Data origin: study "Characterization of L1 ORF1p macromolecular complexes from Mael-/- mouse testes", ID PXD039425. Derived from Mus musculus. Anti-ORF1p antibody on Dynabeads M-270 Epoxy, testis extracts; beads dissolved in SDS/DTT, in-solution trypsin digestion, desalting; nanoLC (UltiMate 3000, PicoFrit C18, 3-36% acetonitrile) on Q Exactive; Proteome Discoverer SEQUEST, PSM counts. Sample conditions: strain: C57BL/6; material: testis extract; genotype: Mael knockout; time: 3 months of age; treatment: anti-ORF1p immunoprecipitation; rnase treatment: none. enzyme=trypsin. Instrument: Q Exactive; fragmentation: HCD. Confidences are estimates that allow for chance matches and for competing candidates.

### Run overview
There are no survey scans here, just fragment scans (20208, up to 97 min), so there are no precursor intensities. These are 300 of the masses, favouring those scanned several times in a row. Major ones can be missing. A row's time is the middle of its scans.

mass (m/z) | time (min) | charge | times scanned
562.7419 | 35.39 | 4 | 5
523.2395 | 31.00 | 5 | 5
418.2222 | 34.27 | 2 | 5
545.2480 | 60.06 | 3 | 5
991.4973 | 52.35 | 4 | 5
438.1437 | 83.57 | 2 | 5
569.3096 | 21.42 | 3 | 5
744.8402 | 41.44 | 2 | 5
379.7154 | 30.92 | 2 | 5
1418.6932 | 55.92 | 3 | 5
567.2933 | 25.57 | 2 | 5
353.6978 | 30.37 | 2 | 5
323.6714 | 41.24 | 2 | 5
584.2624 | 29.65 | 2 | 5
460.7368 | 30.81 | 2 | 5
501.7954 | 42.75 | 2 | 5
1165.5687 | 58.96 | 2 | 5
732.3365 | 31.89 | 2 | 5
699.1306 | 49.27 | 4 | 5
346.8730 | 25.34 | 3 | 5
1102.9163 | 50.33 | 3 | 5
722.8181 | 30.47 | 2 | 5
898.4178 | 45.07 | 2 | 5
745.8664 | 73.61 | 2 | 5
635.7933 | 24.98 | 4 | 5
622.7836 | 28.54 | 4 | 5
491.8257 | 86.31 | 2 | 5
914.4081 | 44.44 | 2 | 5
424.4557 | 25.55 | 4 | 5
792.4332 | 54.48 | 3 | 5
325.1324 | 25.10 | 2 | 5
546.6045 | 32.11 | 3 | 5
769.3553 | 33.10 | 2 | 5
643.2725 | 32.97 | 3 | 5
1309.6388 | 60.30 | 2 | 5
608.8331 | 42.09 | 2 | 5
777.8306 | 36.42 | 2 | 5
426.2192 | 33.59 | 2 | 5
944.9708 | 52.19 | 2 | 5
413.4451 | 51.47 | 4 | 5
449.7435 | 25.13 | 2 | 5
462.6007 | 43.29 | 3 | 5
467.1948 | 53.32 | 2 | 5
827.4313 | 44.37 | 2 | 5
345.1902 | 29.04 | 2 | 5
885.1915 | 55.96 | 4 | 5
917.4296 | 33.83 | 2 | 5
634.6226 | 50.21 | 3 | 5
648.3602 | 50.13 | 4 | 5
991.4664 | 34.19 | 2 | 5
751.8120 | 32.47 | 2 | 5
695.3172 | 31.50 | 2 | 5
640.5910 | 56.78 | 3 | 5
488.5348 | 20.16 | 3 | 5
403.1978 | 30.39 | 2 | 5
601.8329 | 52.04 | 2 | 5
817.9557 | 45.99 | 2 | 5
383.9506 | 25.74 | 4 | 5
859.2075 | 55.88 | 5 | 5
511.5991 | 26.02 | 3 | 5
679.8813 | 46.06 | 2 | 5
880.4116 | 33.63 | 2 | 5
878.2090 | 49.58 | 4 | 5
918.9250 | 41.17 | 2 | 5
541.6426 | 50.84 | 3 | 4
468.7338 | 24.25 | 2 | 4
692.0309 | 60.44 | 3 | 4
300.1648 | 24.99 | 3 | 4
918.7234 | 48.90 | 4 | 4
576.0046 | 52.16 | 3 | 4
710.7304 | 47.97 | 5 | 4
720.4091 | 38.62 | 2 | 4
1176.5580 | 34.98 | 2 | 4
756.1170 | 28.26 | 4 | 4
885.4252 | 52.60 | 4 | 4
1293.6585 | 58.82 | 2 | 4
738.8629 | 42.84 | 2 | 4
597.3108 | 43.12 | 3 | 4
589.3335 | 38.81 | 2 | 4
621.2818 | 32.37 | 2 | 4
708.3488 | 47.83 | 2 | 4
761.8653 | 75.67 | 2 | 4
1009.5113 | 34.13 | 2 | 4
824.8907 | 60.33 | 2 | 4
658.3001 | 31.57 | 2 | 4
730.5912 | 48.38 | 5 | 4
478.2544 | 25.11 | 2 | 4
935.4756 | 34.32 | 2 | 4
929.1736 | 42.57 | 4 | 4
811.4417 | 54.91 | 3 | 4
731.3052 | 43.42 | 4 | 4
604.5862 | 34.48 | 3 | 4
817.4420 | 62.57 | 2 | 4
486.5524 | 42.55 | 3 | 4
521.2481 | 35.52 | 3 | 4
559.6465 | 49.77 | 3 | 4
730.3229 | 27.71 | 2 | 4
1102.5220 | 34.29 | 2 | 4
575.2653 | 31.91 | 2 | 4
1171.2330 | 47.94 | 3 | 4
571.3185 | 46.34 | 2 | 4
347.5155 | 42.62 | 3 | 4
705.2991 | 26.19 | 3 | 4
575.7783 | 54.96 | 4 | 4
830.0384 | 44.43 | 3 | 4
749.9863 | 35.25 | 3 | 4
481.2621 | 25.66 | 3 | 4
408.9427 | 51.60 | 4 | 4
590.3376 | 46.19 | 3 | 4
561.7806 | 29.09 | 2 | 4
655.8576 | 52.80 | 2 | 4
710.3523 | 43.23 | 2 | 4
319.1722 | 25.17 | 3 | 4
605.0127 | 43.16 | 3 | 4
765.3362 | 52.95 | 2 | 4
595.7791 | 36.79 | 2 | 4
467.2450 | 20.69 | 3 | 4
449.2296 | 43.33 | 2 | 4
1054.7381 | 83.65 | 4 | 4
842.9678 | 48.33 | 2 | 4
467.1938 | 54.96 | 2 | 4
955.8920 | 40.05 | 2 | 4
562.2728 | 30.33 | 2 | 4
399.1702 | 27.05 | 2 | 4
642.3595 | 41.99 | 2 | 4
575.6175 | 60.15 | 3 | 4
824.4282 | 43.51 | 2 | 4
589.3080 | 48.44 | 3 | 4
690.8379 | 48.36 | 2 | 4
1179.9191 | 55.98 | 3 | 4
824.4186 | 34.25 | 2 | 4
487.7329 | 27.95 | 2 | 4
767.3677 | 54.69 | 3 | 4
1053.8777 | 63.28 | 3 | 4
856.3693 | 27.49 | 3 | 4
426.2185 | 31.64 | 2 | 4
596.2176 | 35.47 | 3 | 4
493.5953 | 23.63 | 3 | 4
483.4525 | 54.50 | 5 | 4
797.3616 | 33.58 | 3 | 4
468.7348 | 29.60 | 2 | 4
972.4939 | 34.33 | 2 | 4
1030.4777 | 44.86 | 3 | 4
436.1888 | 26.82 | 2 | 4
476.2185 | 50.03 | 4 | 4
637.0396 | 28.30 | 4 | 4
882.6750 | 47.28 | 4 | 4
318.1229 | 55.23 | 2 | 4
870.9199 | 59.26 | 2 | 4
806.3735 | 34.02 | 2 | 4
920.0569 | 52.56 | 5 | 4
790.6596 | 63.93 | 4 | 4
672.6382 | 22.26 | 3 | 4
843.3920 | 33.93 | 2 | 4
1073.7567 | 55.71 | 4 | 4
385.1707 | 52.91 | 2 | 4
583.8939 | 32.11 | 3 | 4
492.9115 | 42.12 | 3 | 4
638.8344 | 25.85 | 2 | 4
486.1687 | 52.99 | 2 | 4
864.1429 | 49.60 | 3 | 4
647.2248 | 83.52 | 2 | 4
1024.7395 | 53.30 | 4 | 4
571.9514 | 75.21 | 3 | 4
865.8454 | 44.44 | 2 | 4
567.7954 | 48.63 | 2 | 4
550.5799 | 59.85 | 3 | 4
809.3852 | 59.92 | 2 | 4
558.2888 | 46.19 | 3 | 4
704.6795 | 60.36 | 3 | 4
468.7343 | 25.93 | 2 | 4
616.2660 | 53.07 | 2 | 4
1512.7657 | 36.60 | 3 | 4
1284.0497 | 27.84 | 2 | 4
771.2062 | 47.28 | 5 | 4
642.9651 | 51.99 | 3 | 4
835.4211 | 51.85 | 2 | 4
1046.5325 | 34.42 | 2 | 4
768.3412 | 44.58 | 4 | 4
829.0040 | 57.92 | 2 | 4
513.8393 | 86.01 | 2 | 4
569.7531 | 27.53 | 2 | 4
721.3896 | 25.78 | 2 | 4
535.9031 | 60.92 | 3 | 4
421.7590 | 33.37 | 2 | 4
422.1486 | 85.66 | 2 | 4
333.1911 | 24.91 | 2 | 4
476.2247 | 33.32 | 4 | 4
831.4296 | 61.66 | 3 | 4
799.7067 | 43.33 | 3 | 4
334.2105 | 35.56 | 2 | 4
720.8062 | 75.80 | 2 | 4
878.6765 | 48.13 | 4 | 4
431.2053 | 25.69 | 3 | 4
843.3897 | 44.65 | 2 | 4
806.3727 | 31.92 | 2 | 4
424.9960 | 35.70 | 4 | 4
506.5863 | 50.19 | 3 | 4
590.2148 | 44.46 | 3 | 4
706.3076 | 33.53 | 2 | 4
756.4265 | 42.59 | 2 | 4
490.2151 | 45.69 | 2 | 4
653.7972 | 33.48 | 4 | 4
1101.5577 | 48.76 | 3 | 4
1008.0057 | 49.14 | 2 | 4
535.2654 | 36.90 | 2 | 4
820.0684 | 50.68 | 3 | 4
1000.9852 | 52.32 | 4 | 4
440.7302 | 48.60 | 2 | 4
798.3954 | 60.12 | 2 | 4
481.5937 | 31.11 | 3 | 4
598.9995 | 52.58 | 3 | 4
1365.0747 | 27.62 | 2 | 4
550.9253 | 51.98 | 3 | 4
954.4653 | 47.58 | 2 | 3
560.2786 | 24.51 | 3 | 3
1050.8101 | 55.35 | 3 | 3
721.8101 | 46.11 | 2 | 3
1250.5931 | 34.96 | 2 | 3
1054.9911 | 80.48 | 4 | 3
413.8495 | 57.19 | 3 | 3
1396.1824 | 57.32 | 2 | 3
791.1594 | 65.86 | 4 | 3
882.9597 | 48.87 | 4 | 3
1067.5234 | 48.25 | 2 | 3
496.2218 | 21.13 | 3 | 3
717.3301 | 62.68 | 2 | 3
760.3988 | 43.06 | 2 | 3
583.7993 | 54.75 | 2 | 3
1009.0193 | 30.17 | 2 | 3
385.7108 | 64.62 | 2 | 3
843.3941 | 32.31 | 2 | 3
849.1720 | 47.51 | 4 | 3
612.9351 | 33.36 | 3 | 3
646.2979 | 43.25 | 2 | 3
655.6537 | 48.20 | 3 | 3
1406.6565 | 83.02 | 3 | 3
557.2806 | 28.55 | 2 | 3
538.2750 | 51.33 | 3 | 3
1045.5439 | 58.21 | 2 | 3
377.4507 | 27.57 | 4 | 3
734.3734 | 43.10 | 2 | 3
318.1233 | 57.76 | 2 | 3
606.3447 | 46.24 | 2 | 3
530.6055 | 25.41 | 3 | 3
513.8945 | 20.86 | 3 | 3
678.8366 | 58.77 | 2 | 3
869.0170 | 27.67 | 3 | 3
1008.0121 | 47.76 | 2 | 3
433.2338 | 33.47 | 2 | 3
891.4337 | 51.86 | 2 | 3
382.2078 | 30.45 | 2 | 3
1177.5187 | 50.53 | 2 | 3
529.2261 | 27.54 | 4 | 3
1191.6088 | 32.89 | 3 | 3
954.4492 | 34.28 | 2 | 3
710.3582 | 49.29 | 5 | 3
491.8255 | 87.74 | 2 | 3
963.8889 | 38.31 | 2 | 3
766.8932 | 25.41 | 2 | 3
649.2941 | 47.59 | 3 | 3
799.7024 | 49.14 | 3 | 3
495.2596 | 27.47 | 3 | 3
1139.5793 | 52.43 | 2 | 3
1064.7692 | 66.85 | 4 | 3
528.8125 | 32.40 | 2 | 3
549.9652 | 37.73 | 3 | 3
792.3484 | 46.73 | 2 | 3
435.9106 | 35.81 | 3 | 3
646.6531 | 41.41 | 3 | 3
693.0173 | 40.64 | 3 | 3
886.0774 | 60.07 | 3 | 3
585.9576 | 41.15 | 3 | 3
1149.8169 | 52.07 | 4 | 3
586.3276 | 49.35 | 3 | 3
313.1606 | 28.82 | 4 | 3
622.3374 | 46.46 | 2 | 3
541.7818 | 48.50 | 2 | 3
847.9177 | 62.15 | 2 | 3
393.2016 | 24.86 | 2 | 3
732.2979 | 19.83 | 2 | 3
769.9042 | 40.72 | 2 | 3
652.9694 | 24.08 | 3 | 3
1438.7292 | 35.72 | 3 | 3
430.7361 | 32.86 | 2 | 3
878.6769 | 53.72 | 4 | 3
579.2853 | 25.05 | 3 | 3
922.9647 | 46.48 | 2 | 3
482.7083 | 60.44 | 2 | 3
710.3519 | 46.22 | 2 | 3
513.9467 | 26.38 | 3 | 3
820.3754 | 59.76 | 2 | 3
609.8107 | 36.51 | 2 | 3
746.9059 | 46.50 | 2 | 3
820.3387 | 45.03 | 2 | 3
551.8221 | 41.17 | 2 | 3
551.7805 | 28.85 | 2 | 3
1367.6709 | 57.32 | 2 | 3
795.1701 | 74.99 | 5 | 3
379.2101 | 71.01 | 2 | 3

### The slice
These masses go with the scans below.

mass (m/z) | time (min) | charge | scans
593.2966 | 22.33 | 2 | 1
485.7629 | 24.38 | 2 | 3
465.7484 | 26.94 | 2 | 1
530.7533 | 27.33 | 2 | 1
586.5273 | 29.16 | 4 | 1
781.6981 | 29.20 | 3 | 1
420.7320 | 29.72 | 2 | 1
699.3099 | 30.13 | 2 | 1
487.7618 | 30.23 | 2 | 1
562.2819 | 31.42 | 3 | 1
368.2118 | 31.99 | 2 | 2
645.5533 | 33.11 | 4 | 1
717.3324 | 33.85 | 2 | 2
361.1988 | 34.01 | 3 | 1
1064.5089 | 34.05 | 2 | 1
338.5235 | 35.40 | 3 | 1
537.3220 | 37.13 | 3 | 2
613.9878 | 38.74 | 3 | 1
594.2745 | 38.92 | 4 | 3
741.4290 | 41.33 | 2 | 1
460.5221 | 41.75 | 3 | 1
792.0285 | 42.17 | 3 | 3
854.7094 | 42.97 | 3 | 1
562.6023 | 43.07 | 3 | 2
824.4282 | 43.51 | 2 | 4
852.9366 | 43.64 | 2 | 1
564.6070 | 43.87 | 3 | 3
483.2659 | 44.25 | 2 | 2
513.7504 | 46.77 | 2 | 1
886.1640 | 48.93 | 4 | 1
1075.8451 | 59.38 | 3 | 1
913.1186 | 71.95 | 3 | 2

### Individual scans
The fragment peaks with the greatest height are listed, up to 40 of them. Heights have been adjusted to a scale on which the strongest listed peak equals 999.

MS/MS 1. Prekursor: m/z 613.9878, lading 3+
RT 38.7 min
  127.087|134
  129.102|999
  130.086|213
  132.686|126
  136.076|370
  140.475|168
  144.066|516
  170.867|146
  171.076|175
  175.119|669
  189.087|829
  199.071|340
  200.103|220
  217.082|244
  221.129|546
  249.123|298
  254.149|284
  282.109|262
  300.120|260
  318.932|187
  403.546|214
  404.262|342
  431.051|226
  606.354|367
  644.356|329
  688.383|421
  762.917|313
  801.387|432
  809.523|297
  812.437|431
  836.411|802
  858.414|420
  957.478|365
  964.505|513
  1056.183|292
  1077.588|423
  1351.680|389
Explained peaks: a2 = 189.087 | y7 = 836.411 | y1 = 175.119 | internal TF-CO = 221.129 | y8 = 964.505 | y14^2 = 812.437 | y9 = 1077.588 | y12^2 = 688.383 | y5 = 606.354 | y3 = 404.262 | b2-H2O = 199.071 | y11-NH3^2 = 644.356 | internal TF = 249.123 | b3-H2O = 300.120 | b2 = 217.082 | internal AQ = 200.103
Call: DTTFAQVLKDDTTTKR, near certain

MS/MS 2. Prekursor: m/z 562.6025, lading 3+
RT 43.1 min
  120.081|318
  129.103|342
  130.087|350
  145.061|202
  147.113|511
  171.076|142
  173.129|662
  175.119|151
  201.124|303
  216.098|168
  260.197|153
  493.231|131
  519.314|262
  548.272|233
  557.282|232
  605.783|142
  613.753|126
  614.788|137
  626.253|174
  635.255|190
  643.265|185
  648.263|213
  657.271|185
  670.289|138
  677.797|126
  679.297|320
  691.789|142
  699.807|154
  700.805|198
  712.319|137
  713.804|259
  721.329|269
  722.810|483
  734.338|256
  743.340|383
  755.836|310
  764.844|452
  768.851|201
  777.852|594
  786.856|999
Explained peaks: y15^2 = 786.856 | a2 = 173.129 | y15-H2O^2 = 777.852 | y1 = 147.113 | y14^2 = 743.340 | y1-NH3 = 130.087 | y1-H2O = 129.103 | b2 = 201.124 | y5 = 519.314 | y14-H2O^2 = 734.338 | internal SG = 145.061 | internal SGA = 216.098 | y2 = 260.197 | y11-H2O^2 = 605.783 | y11^2 = 614.788
Call: ISGAEDSIENIGTTIK, carrying a calcium ion in place of two protons (+37.947 Da) at an undetermined site, toss-up

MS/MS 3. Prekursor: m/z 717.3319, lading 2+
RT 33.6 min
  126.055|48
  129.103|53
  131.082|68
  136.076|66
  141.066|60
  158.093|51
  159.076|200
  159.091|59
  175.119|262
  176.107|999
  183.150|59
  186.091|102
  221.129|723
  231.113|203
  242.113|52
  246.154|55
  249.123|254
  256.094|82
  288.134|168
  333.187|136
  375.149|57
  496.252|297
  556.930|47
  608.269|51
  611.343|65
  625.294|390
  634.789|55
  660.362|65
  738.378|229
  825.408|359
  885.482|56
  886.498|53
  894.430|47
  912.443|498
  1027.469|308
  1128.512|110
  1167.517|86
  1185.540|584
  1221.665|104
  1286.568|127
Explained peaks: a2 = 221.129 | y11 = 1185.540 | y8 = 912.443 | y5 = 625.294 | y7 = 825.408 | y9 = 1027.469 | y4 = 496.252 | y1 = 175.119 | b2 = 249.123 | y6 = 738.378 | b2-H2O = 231.113 | internal TG = 159.076 | b3-H2O = 288.134 | y3 = 333.187 | y10 = 1128.512 | y11-H2O = 1167.517 | internal TG-CO = 131.082 | immonium Y = 136.076 | internal TG-H2O = 141.066 | internal TGTD = 375.149 | y12-H2O^2 = 634.789 | y2 = 246.154 | y1-NH3 = 158.093 | y5-NH3 = 608.269 | y8-H2O = 894.430
Call: FTGTDSSIEYSAR, near certain

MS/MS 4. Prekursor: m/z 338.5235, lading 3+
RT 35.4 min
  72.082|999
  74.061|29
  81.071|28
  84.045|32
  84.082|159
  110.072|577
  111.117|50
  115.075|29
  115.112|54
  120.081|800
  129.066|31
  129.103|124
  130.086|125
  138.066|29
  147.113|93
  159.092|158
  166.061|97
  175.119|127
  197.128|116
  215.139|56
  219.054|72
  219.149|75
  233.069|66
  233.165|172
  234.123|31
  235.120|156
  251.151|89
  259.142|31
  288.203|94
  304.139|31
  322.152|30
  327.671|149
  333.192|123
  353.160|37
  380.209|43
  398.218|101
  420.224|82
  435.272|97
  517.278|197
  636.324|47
Explained peaks: immonium V = 72.082 | immonium F = 120.081 | immonium H = 110.072 | y4 = 517.278 | immonium K-NH3 = 84.082 | immonium W = 159.092 | internal HP = 235.120 | y5^2 = 327.671 | y1-NH3 = 130.086 | y1-H2O = 129.103 | y2 = 333.192 | internal FIH = 398.218 | y1 = 147.113 | internal IH = 251.151 | y3 = 420.224 | a2 = 219.149 | y5-H2O = 636.324 | y4^2 = 259.142 | internal HPS-H2O = 304.139 | internal HPS = 322.152 | y1^2 = 74.061
Call: VFIHPSWK, near certain

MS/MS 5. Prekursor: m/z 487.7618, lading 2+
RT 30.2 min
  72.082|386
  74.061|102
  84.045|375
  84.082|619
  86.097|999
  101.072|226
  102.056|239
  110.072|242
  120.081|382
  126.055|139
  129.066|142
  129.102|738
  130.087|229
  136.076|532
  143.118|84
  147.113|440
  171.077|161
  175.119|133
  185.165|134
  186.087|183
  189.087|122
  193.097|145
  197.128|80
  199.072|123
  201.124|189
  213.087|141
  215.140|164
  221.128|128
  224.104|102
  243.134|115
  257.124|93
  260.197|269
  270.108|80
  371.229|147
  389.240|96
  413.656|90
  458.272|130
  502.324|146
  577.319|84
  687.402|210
Explained peaks: immonium L/I = 86.097 | y1-H2O = 129.102 | immonium K-NH3 = 84.082 | y1 = 147.113 | immonium E-H2O = 84.045 | y2 = 260.197 | a1 = 102.056 | y1-NH3 = 130.087 | immonium Q = 101.072 | y6 = 687.402 | y3-H2O = 371.229 | y4 = 502.324 | b2-H2O = 199.072 | a2 = 189.087 | y3 = 389.240 | internal AGQ = 257.124 | b3-H2O = 270.108
Call: ESAGQLELK, near certain

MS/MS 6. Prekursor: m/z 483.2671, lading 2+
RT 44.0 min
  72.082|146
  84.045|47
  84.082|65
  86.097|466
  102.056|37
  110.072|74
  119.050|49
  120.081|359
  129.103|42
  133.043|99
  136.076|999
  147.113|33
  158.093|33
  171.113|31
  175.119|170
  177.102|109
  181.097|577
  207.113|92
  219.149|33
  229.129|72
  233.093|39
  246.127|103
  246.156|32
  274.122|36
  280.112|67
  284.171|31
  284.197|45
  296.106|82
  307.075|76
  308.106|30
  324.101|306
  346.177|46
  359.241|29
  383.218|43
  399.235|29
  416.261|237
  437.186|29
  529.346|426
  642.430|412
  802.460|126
Explained peaks: immonium Y = 136.076 | immonium L/I = 86.097 | y5 = 529.346 | y6 = 642.430 | b2 = 324.101 | y4 = 416.261 | y1 = 175.119 | y7 = 802.460 | internal C(+57.02)I-CO = 246.127 | immonium C(cam) = 133.043 | a2 = 296.106 | y2-NH3 = 229.129 | internal ILG = 284.197 | internal C(+57.02)I = 274.122 | y1-NH3 = 158.093 | y2 = 246.156 | internal LG = 171.113 | y4-NH3 = 399.235 | b3 = 437.186 | y3 = 359.241
Call: YC(+57.02)ILGLAR, near certain

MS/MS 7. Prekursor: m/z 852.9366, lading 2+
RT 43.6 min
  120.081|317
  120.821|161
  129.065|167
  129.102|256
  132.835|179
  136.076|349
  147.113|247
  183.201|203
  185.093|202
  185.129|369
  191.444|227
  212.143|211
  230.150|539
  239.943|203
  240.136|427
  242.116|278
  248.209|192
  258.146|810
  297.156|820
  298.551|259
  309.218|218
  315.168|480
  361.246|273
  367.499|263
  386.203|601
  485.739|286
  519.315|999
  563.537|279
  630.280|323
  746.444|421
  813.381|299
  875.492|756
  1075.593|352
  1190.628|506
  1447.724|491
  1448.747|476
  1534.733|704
Explained peaks: y5 = 519.315 | b3-H2O = 297.156 | b2 = 258.146 | y8 = 875.492 | b4 = 386.203 | a2 = 230.150 | y11 = 1190.628 | y14 = 1447.724 | b3 = 315.168 | b2-H2O = 240.136 | y7 = 746.444 | y10 = 1075.593 | b6 = 630.280 | y3 = 361.246 | y1-H2O = 129.102 | y1 = 147.113 | internal GA = 129.065
Call: (+57.02)-ISGAEDSIENIGTTIK, likely

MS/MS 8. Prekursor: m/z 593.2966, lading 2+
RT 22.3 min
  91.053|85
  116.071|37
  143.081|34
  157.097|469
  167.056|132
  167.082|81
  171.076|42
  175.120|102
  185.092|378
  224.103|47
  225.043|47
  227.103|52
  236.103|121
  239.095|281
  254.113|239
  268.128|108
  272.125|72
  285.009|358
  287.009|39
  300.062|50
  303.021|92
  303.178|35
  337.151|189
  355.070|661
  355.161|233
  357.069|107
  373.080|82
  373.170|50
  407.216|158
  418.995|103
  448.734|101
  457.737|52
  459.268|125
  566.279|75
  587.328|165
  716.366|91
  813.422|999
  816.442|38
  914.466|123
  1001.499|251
Explained peaks: y7 = 813.422 | a2 = 157.097 | b2 = 185.092 | y9 = 1001.499 | b3-H2O = 254.113 | b4-H2O = 355.161 | y5 = 587.328 | y7^2 = 407.216 | y4 = 459.268 | y8 = 914.466 | y1 = 175.120 | y8-H2O^2 = 448.734 | y6 = 716.366 | b2-H2O = 167.082 | b3 = 272.125 | internal PE = 227.103 | y8^2 = 457.737 | b4 = 373.170 | y2 = 303.178
Call: SPSTPEQGVQR, near certain

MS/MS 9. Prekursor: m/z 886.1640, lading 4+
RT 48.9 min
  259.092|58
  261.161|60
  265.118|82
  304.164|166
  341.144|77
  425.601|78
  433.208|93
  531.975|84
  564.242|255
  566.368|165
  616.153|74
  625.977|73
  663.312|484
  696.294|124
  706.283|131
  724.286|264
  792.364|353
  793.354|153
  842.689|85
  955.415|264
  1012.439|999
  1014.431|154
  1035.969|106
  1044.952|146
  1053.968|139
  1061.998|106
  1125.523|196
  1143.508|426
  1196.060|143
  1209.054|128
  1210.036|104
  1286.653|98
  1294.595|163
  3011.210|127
Explained peaks: y8 = 1012.439 | y5 = 663.312 | b20-H2O^2 = 1143.508 | y6 = 792.364 | y7 = 955.415 | b6 = 724.286 | y4 = 564.242 | y9 = 1125.523 | y2 = 304.164 | b18-NH3^2 = 1044.952 | b6-H2O = 706.283 | b21^2 = 1209.054 | a6 = 696.294 | y3 = 433.208 | internal EE = 259.092
Call: EAEEQHPEAVNWEDRPSTPTILGYEVMEER, very likely

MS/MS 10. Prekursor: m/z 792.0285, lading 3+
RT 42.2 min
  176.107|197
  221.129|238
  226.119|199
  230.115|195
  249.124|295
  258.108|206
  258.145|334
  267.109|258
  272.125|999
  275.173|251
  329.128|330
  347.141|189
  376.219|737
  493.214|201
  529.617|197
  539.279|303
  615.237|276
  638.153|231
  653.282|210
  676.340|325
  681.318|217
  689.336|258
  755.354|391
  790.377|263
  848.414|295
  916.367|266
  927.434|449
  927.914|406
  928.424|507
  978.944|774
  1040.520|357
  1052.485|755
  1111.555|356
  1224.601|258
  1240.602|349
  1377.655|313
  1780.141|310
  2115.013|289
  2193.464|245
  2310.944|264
Explained peaks: b3 = 272.125 | y3 = 376.219 | y15^2+i = 928.424 | y7 = 927.434 | y15^2 = 927.914 | y8 = 1040.520 | y9 = 1111.555 | y10 = 1240.602 | y2-NH3 = 258.145 | y5 = 676.340 | y11 = 1377.655 | y4 = 539.279 | internal FT = 249.124 | y6 = 790.377 | internal HE = 267.109 | y11^2 = 689.336 | y2 = 275.173 | internal FT-CO = 221.129
Call: GDVFTC(+57.02)SVMHEALHNHYTQK, near certain

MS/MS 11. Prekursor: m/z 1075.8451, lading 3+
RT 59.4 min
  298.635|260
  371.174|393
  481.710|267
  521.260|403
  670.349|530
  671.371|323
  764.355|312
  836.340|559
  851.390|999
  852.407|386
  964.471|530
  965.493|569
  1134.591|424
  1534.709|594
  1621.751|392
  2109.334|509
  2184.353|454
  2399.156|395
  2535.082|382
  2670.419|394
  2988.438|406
Explained peaks: y8 = 851.390 | y15 = 1534.709 | b6 = 670.349 | y9 = 964.471 | y11 = 1134.591 | y5 = 521.260 | internal PIC(+57.02) = 371.174 | y16 = 1621.751 | y17-NH3^2 = 852.407 | y7 = 764.355
Call: VSPIC(+57.02)LPGTSSEYNVSPGDMGLISGWGSTEK, very likely

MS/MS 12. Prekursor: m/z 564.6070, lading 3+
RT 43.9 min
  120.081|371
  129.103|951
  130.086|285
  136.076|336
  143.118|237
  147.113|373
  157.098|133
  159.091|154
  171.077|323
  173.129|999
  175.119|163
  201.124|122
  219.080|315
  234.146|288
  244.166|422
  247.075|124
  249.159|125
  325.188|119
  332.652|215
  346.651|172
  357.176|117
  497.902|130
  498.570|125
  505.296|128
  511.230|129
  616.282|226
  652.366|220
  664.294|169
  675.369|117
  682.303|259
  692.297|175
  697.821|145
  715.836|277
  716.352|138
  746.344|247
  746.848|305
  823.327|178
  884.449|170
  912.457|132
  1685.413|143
Explained peaks: a2 = 173.129 | y1-H2O = 129.103 | y1 = 147.113 | y14^2+i = 746.848 | y2 = 234.146 | y1-NH3 = 130.086 | y14^2 = 746.344 | b7 = 823.327 | b6 = 692.297 | y13^2 = 697.821 | y14^3 = 497.902 | b2 = 201.124 | internal IPN = 325.188 | y7 = 675.369
Call: SIPNLEMPPASSPVSK with a calcium ion in place of two protons (+37.947 Da) (unlocalised), toss-up

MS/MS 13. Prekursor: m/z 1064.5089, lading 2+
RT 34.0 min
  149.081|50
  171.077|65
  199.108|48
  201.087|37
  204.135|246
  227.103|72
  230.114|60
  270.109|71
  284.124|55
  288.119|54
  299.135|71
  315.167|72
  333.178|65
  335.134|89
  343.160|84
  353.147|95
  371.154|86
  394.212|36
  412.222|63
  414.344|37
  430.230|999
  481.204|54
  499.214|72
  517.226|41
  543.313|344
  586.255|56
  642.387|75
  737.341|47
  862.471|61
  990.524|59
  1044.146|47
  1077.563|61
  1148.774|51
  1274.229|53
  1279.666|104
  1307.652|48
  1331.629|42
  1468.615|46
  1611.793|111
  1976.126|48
Explained peaks: y4 = 430.230 | y5 = 543.313 | y2 = 204.135 | y16 = 1611.793 | y12 = 1279.666 | b4-H2O = 371.154 | y6 = 642.387 | b5-H2O = 499.214 | y3-H2O = 315.167 | internal PE = 227.103 | b3-H2O = 270.109 | y3 = 333.178 | y4-H2O = 412.222 | y10 = 1077.563 | y8 = 862.471 | internal TQ = 230.114 | y9 = 990.524 | b6-H2O = 586.255 | internal PEG = 284.124 | b3 = 288.119 | internal PE-CO = 199.108 | b15-H2O = 1468.615 | b5 = 517.226 | b2 = 201.087
Call: EASTQSSSATTSQGYVLPEGK, near certain

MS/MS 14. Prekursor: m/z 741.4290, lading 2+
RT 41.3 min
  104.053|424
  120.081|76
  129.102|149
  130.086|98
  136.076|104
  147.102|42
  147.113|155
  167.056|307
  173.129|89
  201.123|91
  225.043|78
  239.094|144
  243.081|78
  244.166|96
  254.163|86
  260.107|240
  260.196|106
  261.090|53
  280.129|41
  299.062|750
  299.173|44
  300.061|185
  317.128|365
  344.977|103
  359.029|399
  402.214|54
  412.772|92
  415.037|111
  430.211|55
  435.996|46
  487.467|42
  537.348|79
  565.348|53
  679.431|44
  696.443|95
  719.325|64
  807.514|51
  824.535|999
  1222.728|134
Explained peaks: y7 = 824.535 | immonium M = 104.053 | b3 = 317.128 | b2 = 260.107 | y1 = 147.113 | y1-H2O = 129.102 | y2 = 260.196 | y1-NH3 = 130.086 | y7^2 = 412.772 | internal PR = 254.163 | b2-NH3 = 243.081 | b4 = 430.211 | a4 = 402.214 | internal PRPTI = 565.348 | y7-NH3 = 807.514 | internal QGI = 299.173
Call: MQGILDPRPTIIK, near certain

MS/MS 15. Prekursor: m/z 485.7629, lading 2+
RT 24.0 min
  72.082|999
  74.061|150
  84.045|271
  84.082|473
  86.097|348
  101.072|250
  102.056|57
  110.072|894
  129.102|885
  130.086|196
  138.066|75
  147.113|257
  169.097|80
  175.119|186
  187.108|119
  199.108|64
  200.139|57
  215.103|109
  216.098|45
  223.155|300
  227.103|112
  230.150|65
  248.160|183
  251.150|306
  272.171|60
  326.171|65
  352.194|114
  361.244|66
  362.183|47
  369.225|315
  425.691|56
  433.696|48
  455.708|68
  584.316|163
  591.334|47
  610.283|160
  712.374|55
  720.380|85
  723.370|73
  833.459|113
Explained peaks: immonium H = 110.072 | y1-H2O = 129.102 | immonium K-NH3 = 84.082 | immonium L/I = 86.097 | b2 = 251.150 | a2 = 223.155 | immonium E-H2O = 84.045 | y1 = 147.113 | y1-NH3 = 130.086 | y2 = 248.160 | b5 = 610.283 | immonium T = 74.061 | a3 = 352.194 | y7 = 833.459 | y6 = 720.380 | b6 = 723.370 | y3 = 361.244 | y2-H2O = 230.150 | immonium E = 102.056 | b6^2 = 362.183 | y5 = 591.334
Call: HLETELTK, near certain

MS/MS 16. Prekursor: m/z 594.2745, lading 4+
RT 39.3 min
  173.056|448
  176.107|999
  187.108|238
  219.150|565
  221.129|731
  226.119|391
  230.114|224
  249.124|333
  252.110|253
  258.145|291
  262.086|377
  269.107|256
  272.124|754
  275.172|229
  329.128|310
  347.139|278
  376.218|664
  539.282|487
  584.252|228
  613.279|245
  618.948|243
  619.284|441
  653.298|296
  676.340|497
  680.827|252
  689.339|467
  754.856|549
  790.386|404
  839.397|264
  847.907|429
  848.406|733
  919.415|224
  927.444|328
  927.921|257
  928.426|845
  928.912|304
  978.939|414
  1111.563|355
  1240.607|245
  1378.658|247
The same neutral mass as scan 10, at another charge, but 3 min earlier. Shared peaks include that scan's y4, y5, y6, y7, y9, y10, y11^2 and y15^2.
Explained peaks: b3 = 272.124 | y14^2+i = 848.406 | internal FT-CO = 221.129 | y3 = 376.218 | y12^2 = 754.856 | y5 = 676.340 | y4 = 539.282 | y11^2 = 689.339 | b2 = 173.056 | y15^3+i = 619.284 | y14^2 = 847.907 | y6 = 790.386 | y5^3 = 226.119 | internal TC(+57.02) = 262.086 | y9 = 1111.563 | internal FT = 249.124 | y7 = 927.444 | internal C(+57.02)SV-H2O = 329.128 | y2-NH3 = 258.145 | internal C(+57.02)SV = 347.139 | y14-NH3^2 = 839.397 | y15^2 = 927.921 | internal MH = 269.107 | internal HN = 252.110 | y11-NH3^2 = 680.827 | y10 = 1240.607 | y15^3 = 618.948 | internal SV = 187.108 | y2 = 275.172 | internal TQ = 230.114 | y15-NH3^2 = 919.415
Call: GDVFTC(+57.02)SVMHEALHNHYTQK, near certain

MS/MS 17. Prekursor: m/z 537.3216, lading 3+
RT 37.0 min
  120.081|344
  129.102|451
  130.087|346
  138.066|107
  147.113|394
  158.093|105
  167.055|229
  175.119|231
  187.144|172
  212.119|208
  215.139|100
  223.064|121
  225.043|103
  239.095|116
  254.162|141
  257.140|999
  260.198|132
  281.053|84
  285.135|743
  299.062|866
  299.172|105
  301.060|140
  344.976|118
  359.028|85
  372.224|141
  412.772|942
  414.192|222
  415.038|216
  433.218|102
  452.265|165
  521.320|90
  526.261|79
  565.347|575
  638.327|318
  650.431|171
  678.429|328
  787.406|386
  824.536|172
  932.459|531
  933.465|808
Relative to scan 14, this peptide measures about 128.10 Da heavier. Recurring here: scan 14's y1, y2, y7 and y7^2.
Explained peaks: y7^2 = 412.772 | y1-H2O = 129.102 | y1 = 147.113 | y1-NH3 = 130.087 | y7 = 824.536 | y3^2 = 187.144 | y2 = 260.198
Call: KMQGILDPRPTIIK, very likely

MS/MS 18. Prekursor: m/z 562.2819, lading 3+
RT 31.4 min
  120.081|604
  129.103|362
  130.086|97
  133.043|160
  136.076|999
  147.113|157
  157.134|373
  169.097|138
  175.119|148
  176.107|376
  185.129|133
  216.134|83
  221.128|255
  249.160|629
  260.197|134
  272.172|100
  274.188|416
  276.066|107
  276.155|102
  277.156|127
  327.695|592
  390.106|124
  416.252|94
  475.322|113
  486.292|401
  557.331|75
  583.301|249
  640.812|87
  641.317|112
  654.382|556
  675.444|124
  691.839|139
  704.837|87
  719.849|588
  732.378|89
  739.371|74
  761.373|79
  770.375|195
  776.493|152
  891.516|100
Explained peaks: immonium Y = 136.076 | a2 = 249.160 | y1-H2O = 129.103 | immonium C(cam) = 133.043 | y1 = 147.113 | y7 = 776.493 | y2 = 260.197 | b2 = 277.156 | internal C(+57.02)DN = 390.106 | y6 = 675.444 | y4 = 475.322 | y8 = 891.516 | y1-NH3 = 130.086 | internal ISSK = 416.252 | y12^2 = 704.837 | y13^2 = 761.373
Call: YIC(+57.02)DNQDTISSKLK, very likely

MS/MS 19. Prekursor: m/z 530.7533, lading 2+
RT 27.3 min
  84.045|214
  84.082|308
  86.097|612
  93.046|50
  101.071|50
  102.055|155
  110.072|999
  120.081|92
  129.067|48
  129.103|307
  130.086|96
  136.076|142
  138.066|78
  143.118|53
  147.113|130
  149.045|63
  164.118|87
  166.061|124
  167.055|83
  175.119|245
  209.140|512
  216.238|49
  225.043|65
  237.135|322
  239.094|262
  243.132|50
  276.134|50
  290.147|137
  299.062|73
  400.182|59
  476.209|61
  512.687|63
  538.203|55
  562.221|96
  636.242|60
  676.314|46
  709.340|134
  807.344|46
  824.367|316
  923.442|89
Explained peaks: immonium H = 110.072 | a2 = 209.140 | b2 = 237.135 | y6 = 824.367 | y1 = 175.119 | immonium Q-NH3 = 84.045 | y5 = 709.340 | immonium F = 120.081 | y7 = 923.442 | internal FQ = 276.134 | immonium Q = 101.071 | y6-NH3 = 807.344
Call: HVDFQC(+57.02)VR, likely

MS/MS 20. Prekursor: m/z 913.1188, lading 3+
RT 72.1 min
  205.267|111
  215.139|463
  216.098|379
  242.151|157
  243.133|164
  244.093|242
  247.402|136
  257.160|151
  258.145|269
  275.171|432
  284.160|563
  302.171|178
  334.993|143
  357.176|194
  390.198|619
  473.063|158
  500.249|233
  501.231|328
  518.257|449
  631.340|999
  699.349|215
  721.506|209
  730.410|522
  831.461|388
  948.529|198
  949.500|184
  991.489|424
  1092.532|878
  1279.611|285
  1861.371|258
Explained peaks: none made
Call: no confident match

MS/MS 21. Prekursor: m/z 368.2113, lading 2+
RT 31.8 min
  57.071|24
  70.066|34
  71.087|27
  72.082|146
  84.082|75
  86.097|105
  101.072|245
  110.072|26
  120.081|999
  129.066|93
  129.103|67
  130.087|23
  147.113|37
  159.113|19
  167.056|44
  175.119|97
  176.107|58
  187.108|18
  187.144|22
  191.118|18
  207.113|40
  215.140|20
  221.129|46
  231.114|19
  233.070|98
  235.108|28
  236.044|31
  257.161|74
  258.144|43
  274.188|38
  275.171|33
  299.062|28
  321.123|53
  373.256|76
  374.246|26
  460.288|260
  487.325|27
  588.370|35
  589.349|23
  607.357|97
Explained peaks: immonium F = 120.081 | y4 = 460.288 | a2 = 101.072 | immonium V = 72.082 | y1 = 175.119 | y5 = 607.357 | b2 = 129.066 | y3 = 373.256 | y2-NH3 = 257.161 | internal FS-CO = 207.113 | y2 = 274.188 | internal FS = 235.108 | y5-H2O = 589.349 | internal SV-CO = 159.113 | internal SV = 187.108
Call: GAFSVVR, near certain

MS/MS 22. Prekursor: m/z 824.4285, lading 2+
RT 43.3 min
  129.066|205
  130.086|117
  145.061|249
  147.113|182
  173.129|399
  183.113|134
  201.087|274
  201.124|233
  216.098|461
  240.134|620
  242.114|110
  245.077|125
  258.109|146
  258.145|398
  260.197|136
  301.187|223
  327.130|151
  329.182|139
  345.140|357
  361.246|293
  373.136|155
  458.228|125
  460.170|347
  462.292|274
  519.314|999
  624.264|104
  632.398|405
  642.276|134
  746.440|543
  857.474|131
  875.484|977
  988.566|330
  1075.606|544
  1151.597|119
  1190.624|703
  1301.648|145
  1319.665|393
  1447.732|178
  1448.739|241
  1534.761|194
Explained peaks: y5 = 519.314 | y8 = 875.484 | y11 = 1190.624 | b3-H2O = 240.134 | y10 = 1075.606 | y7 = 746.440 | internal SGA = 216.098 | y6 = 632.398 | a2 = 173.129 | b3 = 258.145 | y12 = 1319.665 | internal SGAE = 345.140 | y9 = 988.566 | y3 = 361.246 | internal AE = 201.087 | y4 = 462.292 | internal SG = 145.061 | y14+i = 1448.739 | b2 = 201.124 | a4 = 301.187 | internal GA = 129.066 | y15 = 1534.761 | y1 = 147.113 | y14 = 1447.732 | internal GAED = 373.136 | internal GAE = 258.109 | y12-H2O = 1301.648 | b4 = 329.182 | y2 = 260.197 | b2-H2O = 183.113 | b7-H2O = 642.276 | y8-H2O = 857.474 | b5 = 458.228 | internal ED = 245.077 | y1-NH3 = 130.086
Call: ISGAEDSIENIGTTIK, near certain

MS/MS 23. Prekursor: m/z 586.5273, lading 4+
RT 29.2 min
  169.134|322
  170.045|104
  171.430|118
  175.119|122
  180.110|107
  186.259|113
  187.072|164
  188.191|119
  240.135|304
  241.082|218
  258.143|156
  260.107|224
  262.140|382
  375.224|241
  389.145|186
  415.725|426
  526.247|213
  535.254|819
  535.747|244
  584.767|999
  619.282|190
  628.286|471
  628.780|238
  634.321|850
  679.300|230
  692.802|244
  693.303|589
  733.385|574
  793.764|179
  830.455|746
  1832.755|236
Explained peaks: y5 = 634.321 | y4 = 535.254 | y7 = 830.455 | y6 = 733.385 | b12^2 = 628.286 | y7^2 = 415.725 | y2 = 262.140 | b2-H2O = 240.135 | b13^2 = 692.802 | y3 = 375.224 | internal VC(+57.02) = 260.107 | b10-H2O^2 = 526.247 | b12-H2O^2 = 619.282 | internal EG = 187.072 | b2 = 258.143
Call: KETASQHEGTEGEEPVVC(+57.02)LDK, very likely

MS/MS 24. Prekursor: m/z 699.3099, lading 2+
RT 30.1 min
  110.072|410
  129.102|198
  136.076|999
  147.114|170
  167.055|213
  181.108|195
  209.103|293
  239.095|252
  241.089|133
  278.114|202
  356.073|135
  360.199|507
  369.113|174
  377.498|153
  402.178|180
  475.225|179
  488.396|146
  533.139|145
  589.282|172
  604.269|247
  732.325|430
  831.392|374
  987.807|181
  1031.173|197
Explained peaks: immonium Y = 136.076 | y3 = 360.199 | y6 = 732.325 | y7 = 831.392 | y5 = 604.269 | internal YN = 278.114 | y4 = 475.225
Call: TGYNMVQEN(+0.98)GQR, very likely

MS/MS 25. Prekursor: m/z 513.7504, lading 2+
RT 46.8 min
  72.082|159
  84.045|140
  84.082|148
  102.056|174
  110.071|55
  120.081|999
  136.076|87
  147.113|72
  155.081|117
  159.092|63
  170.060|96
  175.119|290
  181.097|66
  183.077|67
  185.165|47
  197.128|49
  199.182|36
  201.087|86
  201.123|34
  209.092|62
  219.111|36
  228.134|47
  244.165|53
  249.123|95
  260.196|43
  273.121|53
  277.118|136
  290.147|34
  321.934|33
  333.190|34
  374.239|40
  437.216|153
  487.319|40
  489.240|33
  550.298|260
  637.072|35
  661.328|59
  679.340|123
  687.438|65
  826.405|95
Explained peaks: immonium F = 120.081 | y1 = 175.119 | y4 = 550.298 | a1 = 102.056 | y3 = 437.216 | immonium E-H2O = 84.045 | internal FE = 277.118 | y5 = 679.340 | internal FE-CO = 249.123 | y6 = 826.405 | b2 = 201.087 | b2-H2O = 183.077 | y5-H2O = 661.328 | y2-NH3 = 273.121 | internal AF = 219.111 | y2 = 290.147
Call: EAFELFDR, near certain

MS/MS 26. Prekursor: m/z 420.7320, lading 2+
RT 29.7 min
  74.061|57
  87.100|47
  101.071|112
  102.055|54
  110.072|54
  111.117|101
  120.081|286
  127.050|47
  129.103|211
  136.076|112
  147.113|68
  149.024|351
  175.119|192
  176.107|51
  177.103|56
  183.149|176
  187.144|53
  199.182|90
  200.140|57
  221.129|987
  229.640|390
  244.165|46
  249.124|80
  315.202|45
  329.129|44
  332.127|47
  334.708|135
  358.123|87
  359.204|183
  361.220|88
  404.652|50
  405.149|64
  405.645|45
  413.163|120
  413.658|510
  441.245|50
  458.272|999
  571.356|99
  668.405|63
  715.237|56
Explained peaks: y4 = 458.272 | y4-NH3^2 = 221.129 | y4^2 = 229.640 | y1 = 175.119 | y3 = 359.204 | y6^2 = 334.708 | y5 = 571.356 | y6 = 668.405 | y4-NH3 = 441.245
Call: GDPLVPSR, near certain

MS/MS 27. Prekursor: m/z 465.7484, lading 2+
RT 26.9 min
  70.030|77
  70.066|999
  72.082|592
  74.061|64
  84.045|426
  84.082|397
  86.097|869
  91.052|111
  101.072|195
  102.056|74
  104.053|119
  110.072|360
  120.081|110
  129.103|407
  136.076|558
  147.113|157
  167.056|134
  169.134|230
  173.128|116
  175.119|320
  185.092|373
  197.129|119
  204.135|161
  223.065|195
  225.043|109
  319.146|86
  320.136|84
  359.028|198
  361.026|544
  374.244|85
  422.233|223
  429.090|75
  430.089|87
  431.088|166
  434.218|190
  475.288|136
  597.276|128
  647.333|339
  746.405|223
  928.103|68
Explained peaks: immonium P = 70.066 | immonium L/I = 86.097 | immonium V = 72.082 | y1-H2O = 129.103 | immonium K-NH3 = 84.082 | b2 = 185.092 | y7 = 647.333 | internal PV-CO = 169.134 | y9^2 = 422.233 | y8 = 746.405 | y2 = 204.135 | y1 = 147.113 | y5 = 475.288 | internal PV = 197.129 | y4 = 374.244 | immonium T = 74.061
Call: SPVGDTGLGK, near certain

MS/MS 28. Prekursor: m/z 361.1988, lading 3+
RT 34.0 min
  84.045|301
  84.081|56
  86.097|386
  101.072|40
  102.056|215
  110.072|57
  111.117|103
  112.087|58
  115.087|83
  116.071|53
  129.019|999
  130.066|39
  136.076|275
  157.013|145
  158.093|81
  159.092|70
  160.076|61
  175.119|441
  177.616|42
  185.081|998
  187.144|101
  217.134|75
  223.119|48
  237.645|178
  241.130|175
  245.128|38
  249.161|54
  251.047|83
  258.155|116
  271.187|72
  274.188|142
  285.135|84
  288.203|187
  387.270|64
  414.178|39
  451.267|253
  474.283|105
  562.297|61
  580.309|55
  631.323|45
Explained peaks: y1 = 175.119 | immonium L/I = 86.097 | immonium E-H2O = 84.045 | immonium Y = 136.076 | y3 = 451.267 | immonium E = 102.056 | y2 = 288.203 | b2-NH3 = 241.130 | b2 = 258.155 | y1-NH3 = 158.093 | y4-H2O = 562.297 | immonium R-NH3 = 112.087 | y4 = 580.309 | b5 = 631.323
Call: TRPFEYLR, near certain

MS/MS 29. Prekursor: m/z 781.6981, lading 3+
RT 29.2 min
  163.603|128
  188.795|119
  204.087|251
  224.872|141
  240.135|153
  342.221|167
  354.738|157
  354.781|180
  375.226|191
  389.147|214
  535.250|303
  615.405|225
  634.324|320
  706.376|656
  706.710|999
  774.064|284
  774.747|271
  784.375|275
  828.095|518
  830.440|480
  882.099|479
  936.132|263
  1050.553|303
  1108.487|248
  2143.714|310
The same neutral mass as scan 23, at another charge and at about the same time. Recurring here: that scan's y3, y4, y5 and y7.
Explained peaks: y7 = 830.440 | y5 = 634.324 | y4 = 535.250 | y3 = 375.226 | b2-H2O = 240.135
Call: KETASQHEGTEGEEPVVC(+57.02)LDK, toss-up

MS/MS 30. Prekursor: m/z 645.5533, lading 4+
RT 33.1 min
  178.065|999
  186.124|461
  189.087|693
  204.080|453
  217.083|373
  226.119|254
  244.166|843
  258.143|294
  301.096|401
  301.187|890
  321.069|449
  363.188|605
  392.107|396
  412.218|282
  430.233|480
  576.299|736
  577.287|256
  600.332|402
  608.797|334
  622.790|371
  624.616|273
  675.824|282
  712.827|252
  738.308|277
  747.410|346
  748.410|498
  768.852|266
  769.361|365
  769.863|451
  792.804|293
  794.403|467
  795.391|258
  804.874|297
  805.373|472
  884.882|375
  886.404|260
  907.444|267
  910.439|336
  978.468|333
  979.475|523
Explained peaks: y5 = 576.299 | a2 = 189.087 | y3 = 363.188 | y7 = 794.403 | b14-H2O^2 = 769.863 | b16-NH3^2 = 884.882 | b2 = 217.083 | b11^2 = 622.790 | y2-H2O = 258.143 | b13-H2O^2 = 712.827
Call: SEYGLKPHTAC(+57.02)PTNNDFANVSEK, toss-up

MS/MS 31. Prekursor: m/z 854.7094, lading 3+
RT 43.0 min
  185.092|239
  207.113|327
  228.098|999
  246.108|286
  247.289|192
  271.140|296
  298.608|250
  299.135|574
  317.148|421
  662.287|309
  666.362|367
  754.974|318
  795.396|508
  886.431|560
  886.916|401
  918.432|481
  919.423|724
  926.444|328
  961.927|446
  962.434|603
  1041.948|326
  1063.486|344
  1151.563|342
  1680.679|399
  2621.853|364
Explained peaks: b3-H2O = 228.098 | y16^2+i = 962.434 | b4-H2O = 299.135 | y6 = 795.396 | y15^2 = 918.432 | y16^2 = 961.927 | b4 = 317.148 | y5 = 666.362 | y8 = 1063.486 | y7 = 926.444 | y17^2 = 1041.948 | b3 = 246.108 | internal SP = 185.092
Call: SASAYC(+57.02)SPSLQAEM(+15.99)HMEQSLYR, very likely

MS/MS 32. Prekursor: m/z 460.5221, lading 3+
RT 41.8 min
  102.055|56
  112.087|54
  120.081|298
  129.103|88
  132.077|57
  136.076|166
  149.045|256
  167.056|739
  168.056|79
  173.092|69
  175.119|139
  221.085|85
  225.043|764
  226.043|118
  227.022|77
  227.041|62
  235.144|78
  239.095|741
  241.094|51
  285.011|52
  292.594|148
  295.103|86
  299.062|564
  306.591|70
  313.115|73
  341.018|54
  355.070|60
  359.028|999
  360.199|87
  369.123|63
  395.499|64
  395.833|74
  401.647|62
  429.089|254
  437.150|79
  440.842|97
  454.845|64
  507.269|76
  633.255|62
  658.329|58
Explained peaks: immonium F = 120.081 | y1 = 175.119 | y3 = 360.199 | y4 = 507.269 | precursor-NH3^3 = 454.845 | y10^2 = 633.255 | immonium R-NH3 = 112.087
Call: NC(+57.02)AVEFNFGQR and a calcium ion in place of two protons (+37.947 Da), position not fixed by the fragments, toss-up

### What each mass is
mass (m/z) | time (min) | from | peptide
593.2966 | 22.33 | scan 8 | SPSTPEQGVQR
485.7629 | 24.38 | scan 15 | HLETELTK
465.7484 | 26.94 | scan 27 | SPVGDTGLGK
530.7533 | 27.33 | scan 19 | HVDFQC(+57.02)VR (uncertain)
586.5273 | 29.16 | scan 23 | KETASQHEGTEGEEPVVC(+57.02)LDK
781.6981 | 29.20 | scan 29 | KETASQHEGTEGEEPVVC(+57.02)LDK (uncertain)
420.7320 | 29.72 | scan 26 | GDPLVPSR
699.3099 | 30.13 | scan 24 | TGYNMVQEN(+0.98)GQR
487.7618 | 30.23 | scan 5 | ESAGQLELK
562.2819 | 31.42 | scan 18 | YIC(+57.02)DNQDTISSKLK
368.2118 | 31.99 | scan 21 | GAFSVVR
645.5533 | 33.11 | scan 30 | SEYGLKPHTAC(+57.02)PTNNDFANVSEK (uncertain)
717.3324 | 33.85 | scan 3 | FTGTDSSIEYSAR
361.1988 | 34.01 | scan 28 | TRPFEYLR
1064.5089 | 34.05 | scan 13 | EASTQSSSATTSQGYVLPEGK
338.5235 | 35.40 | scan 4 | VFIHPSWK
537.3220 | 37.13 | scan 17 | KMQGILDPRPTIIK
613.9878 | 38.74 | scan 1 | DTTFAQVLKDDTTTKR
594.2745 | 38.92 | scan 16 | GDVFTC(+57.02)SVMHEALHNHYTQK
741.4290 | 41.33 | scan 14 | MQGILDPRPTIIK
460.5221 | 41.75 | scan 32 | NC(+57.02)AVEFNFGQR with a calcium ion in place of two protons (+37.947 Da); the site is not settled (only a guess)
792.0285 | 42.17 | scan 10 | GDVFTC(+57.02)SVMHEALHNHYTQK
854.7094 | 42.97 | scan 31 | SASAYC(+57.02)SPSLQAEM(+15.99)HMEQSLYR
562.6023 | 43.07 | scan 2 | ISGAEDSIENIGTTIK with a calcium ion in place of two protons (+37.947 Da); the site is not settled (only a guess)
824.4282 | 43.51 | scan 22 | ISGAEDSIENIGTTIK
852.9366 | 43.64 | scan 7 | (+57.02)-ISGAEDSIENIGTTIK (uncertain)
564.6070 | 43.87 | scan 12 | SIPNLEMPPASSPVSK with a calcium ion in place of two protons (+37.947 Da); the site is not settled (only a guess)
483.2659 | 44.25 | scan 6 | YC(+57.02)ILGLAR
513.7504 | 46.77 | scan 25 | EAFELFDR
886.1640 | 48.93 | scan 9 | EAEEQHPEAVNWEDRPSTPTILGYEVMEER
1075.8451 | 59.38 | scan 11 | VSPIC(+57.02)LPGTSSEYNVSPGDMGLISGWGSTEK
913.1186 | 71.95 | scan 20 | not assigned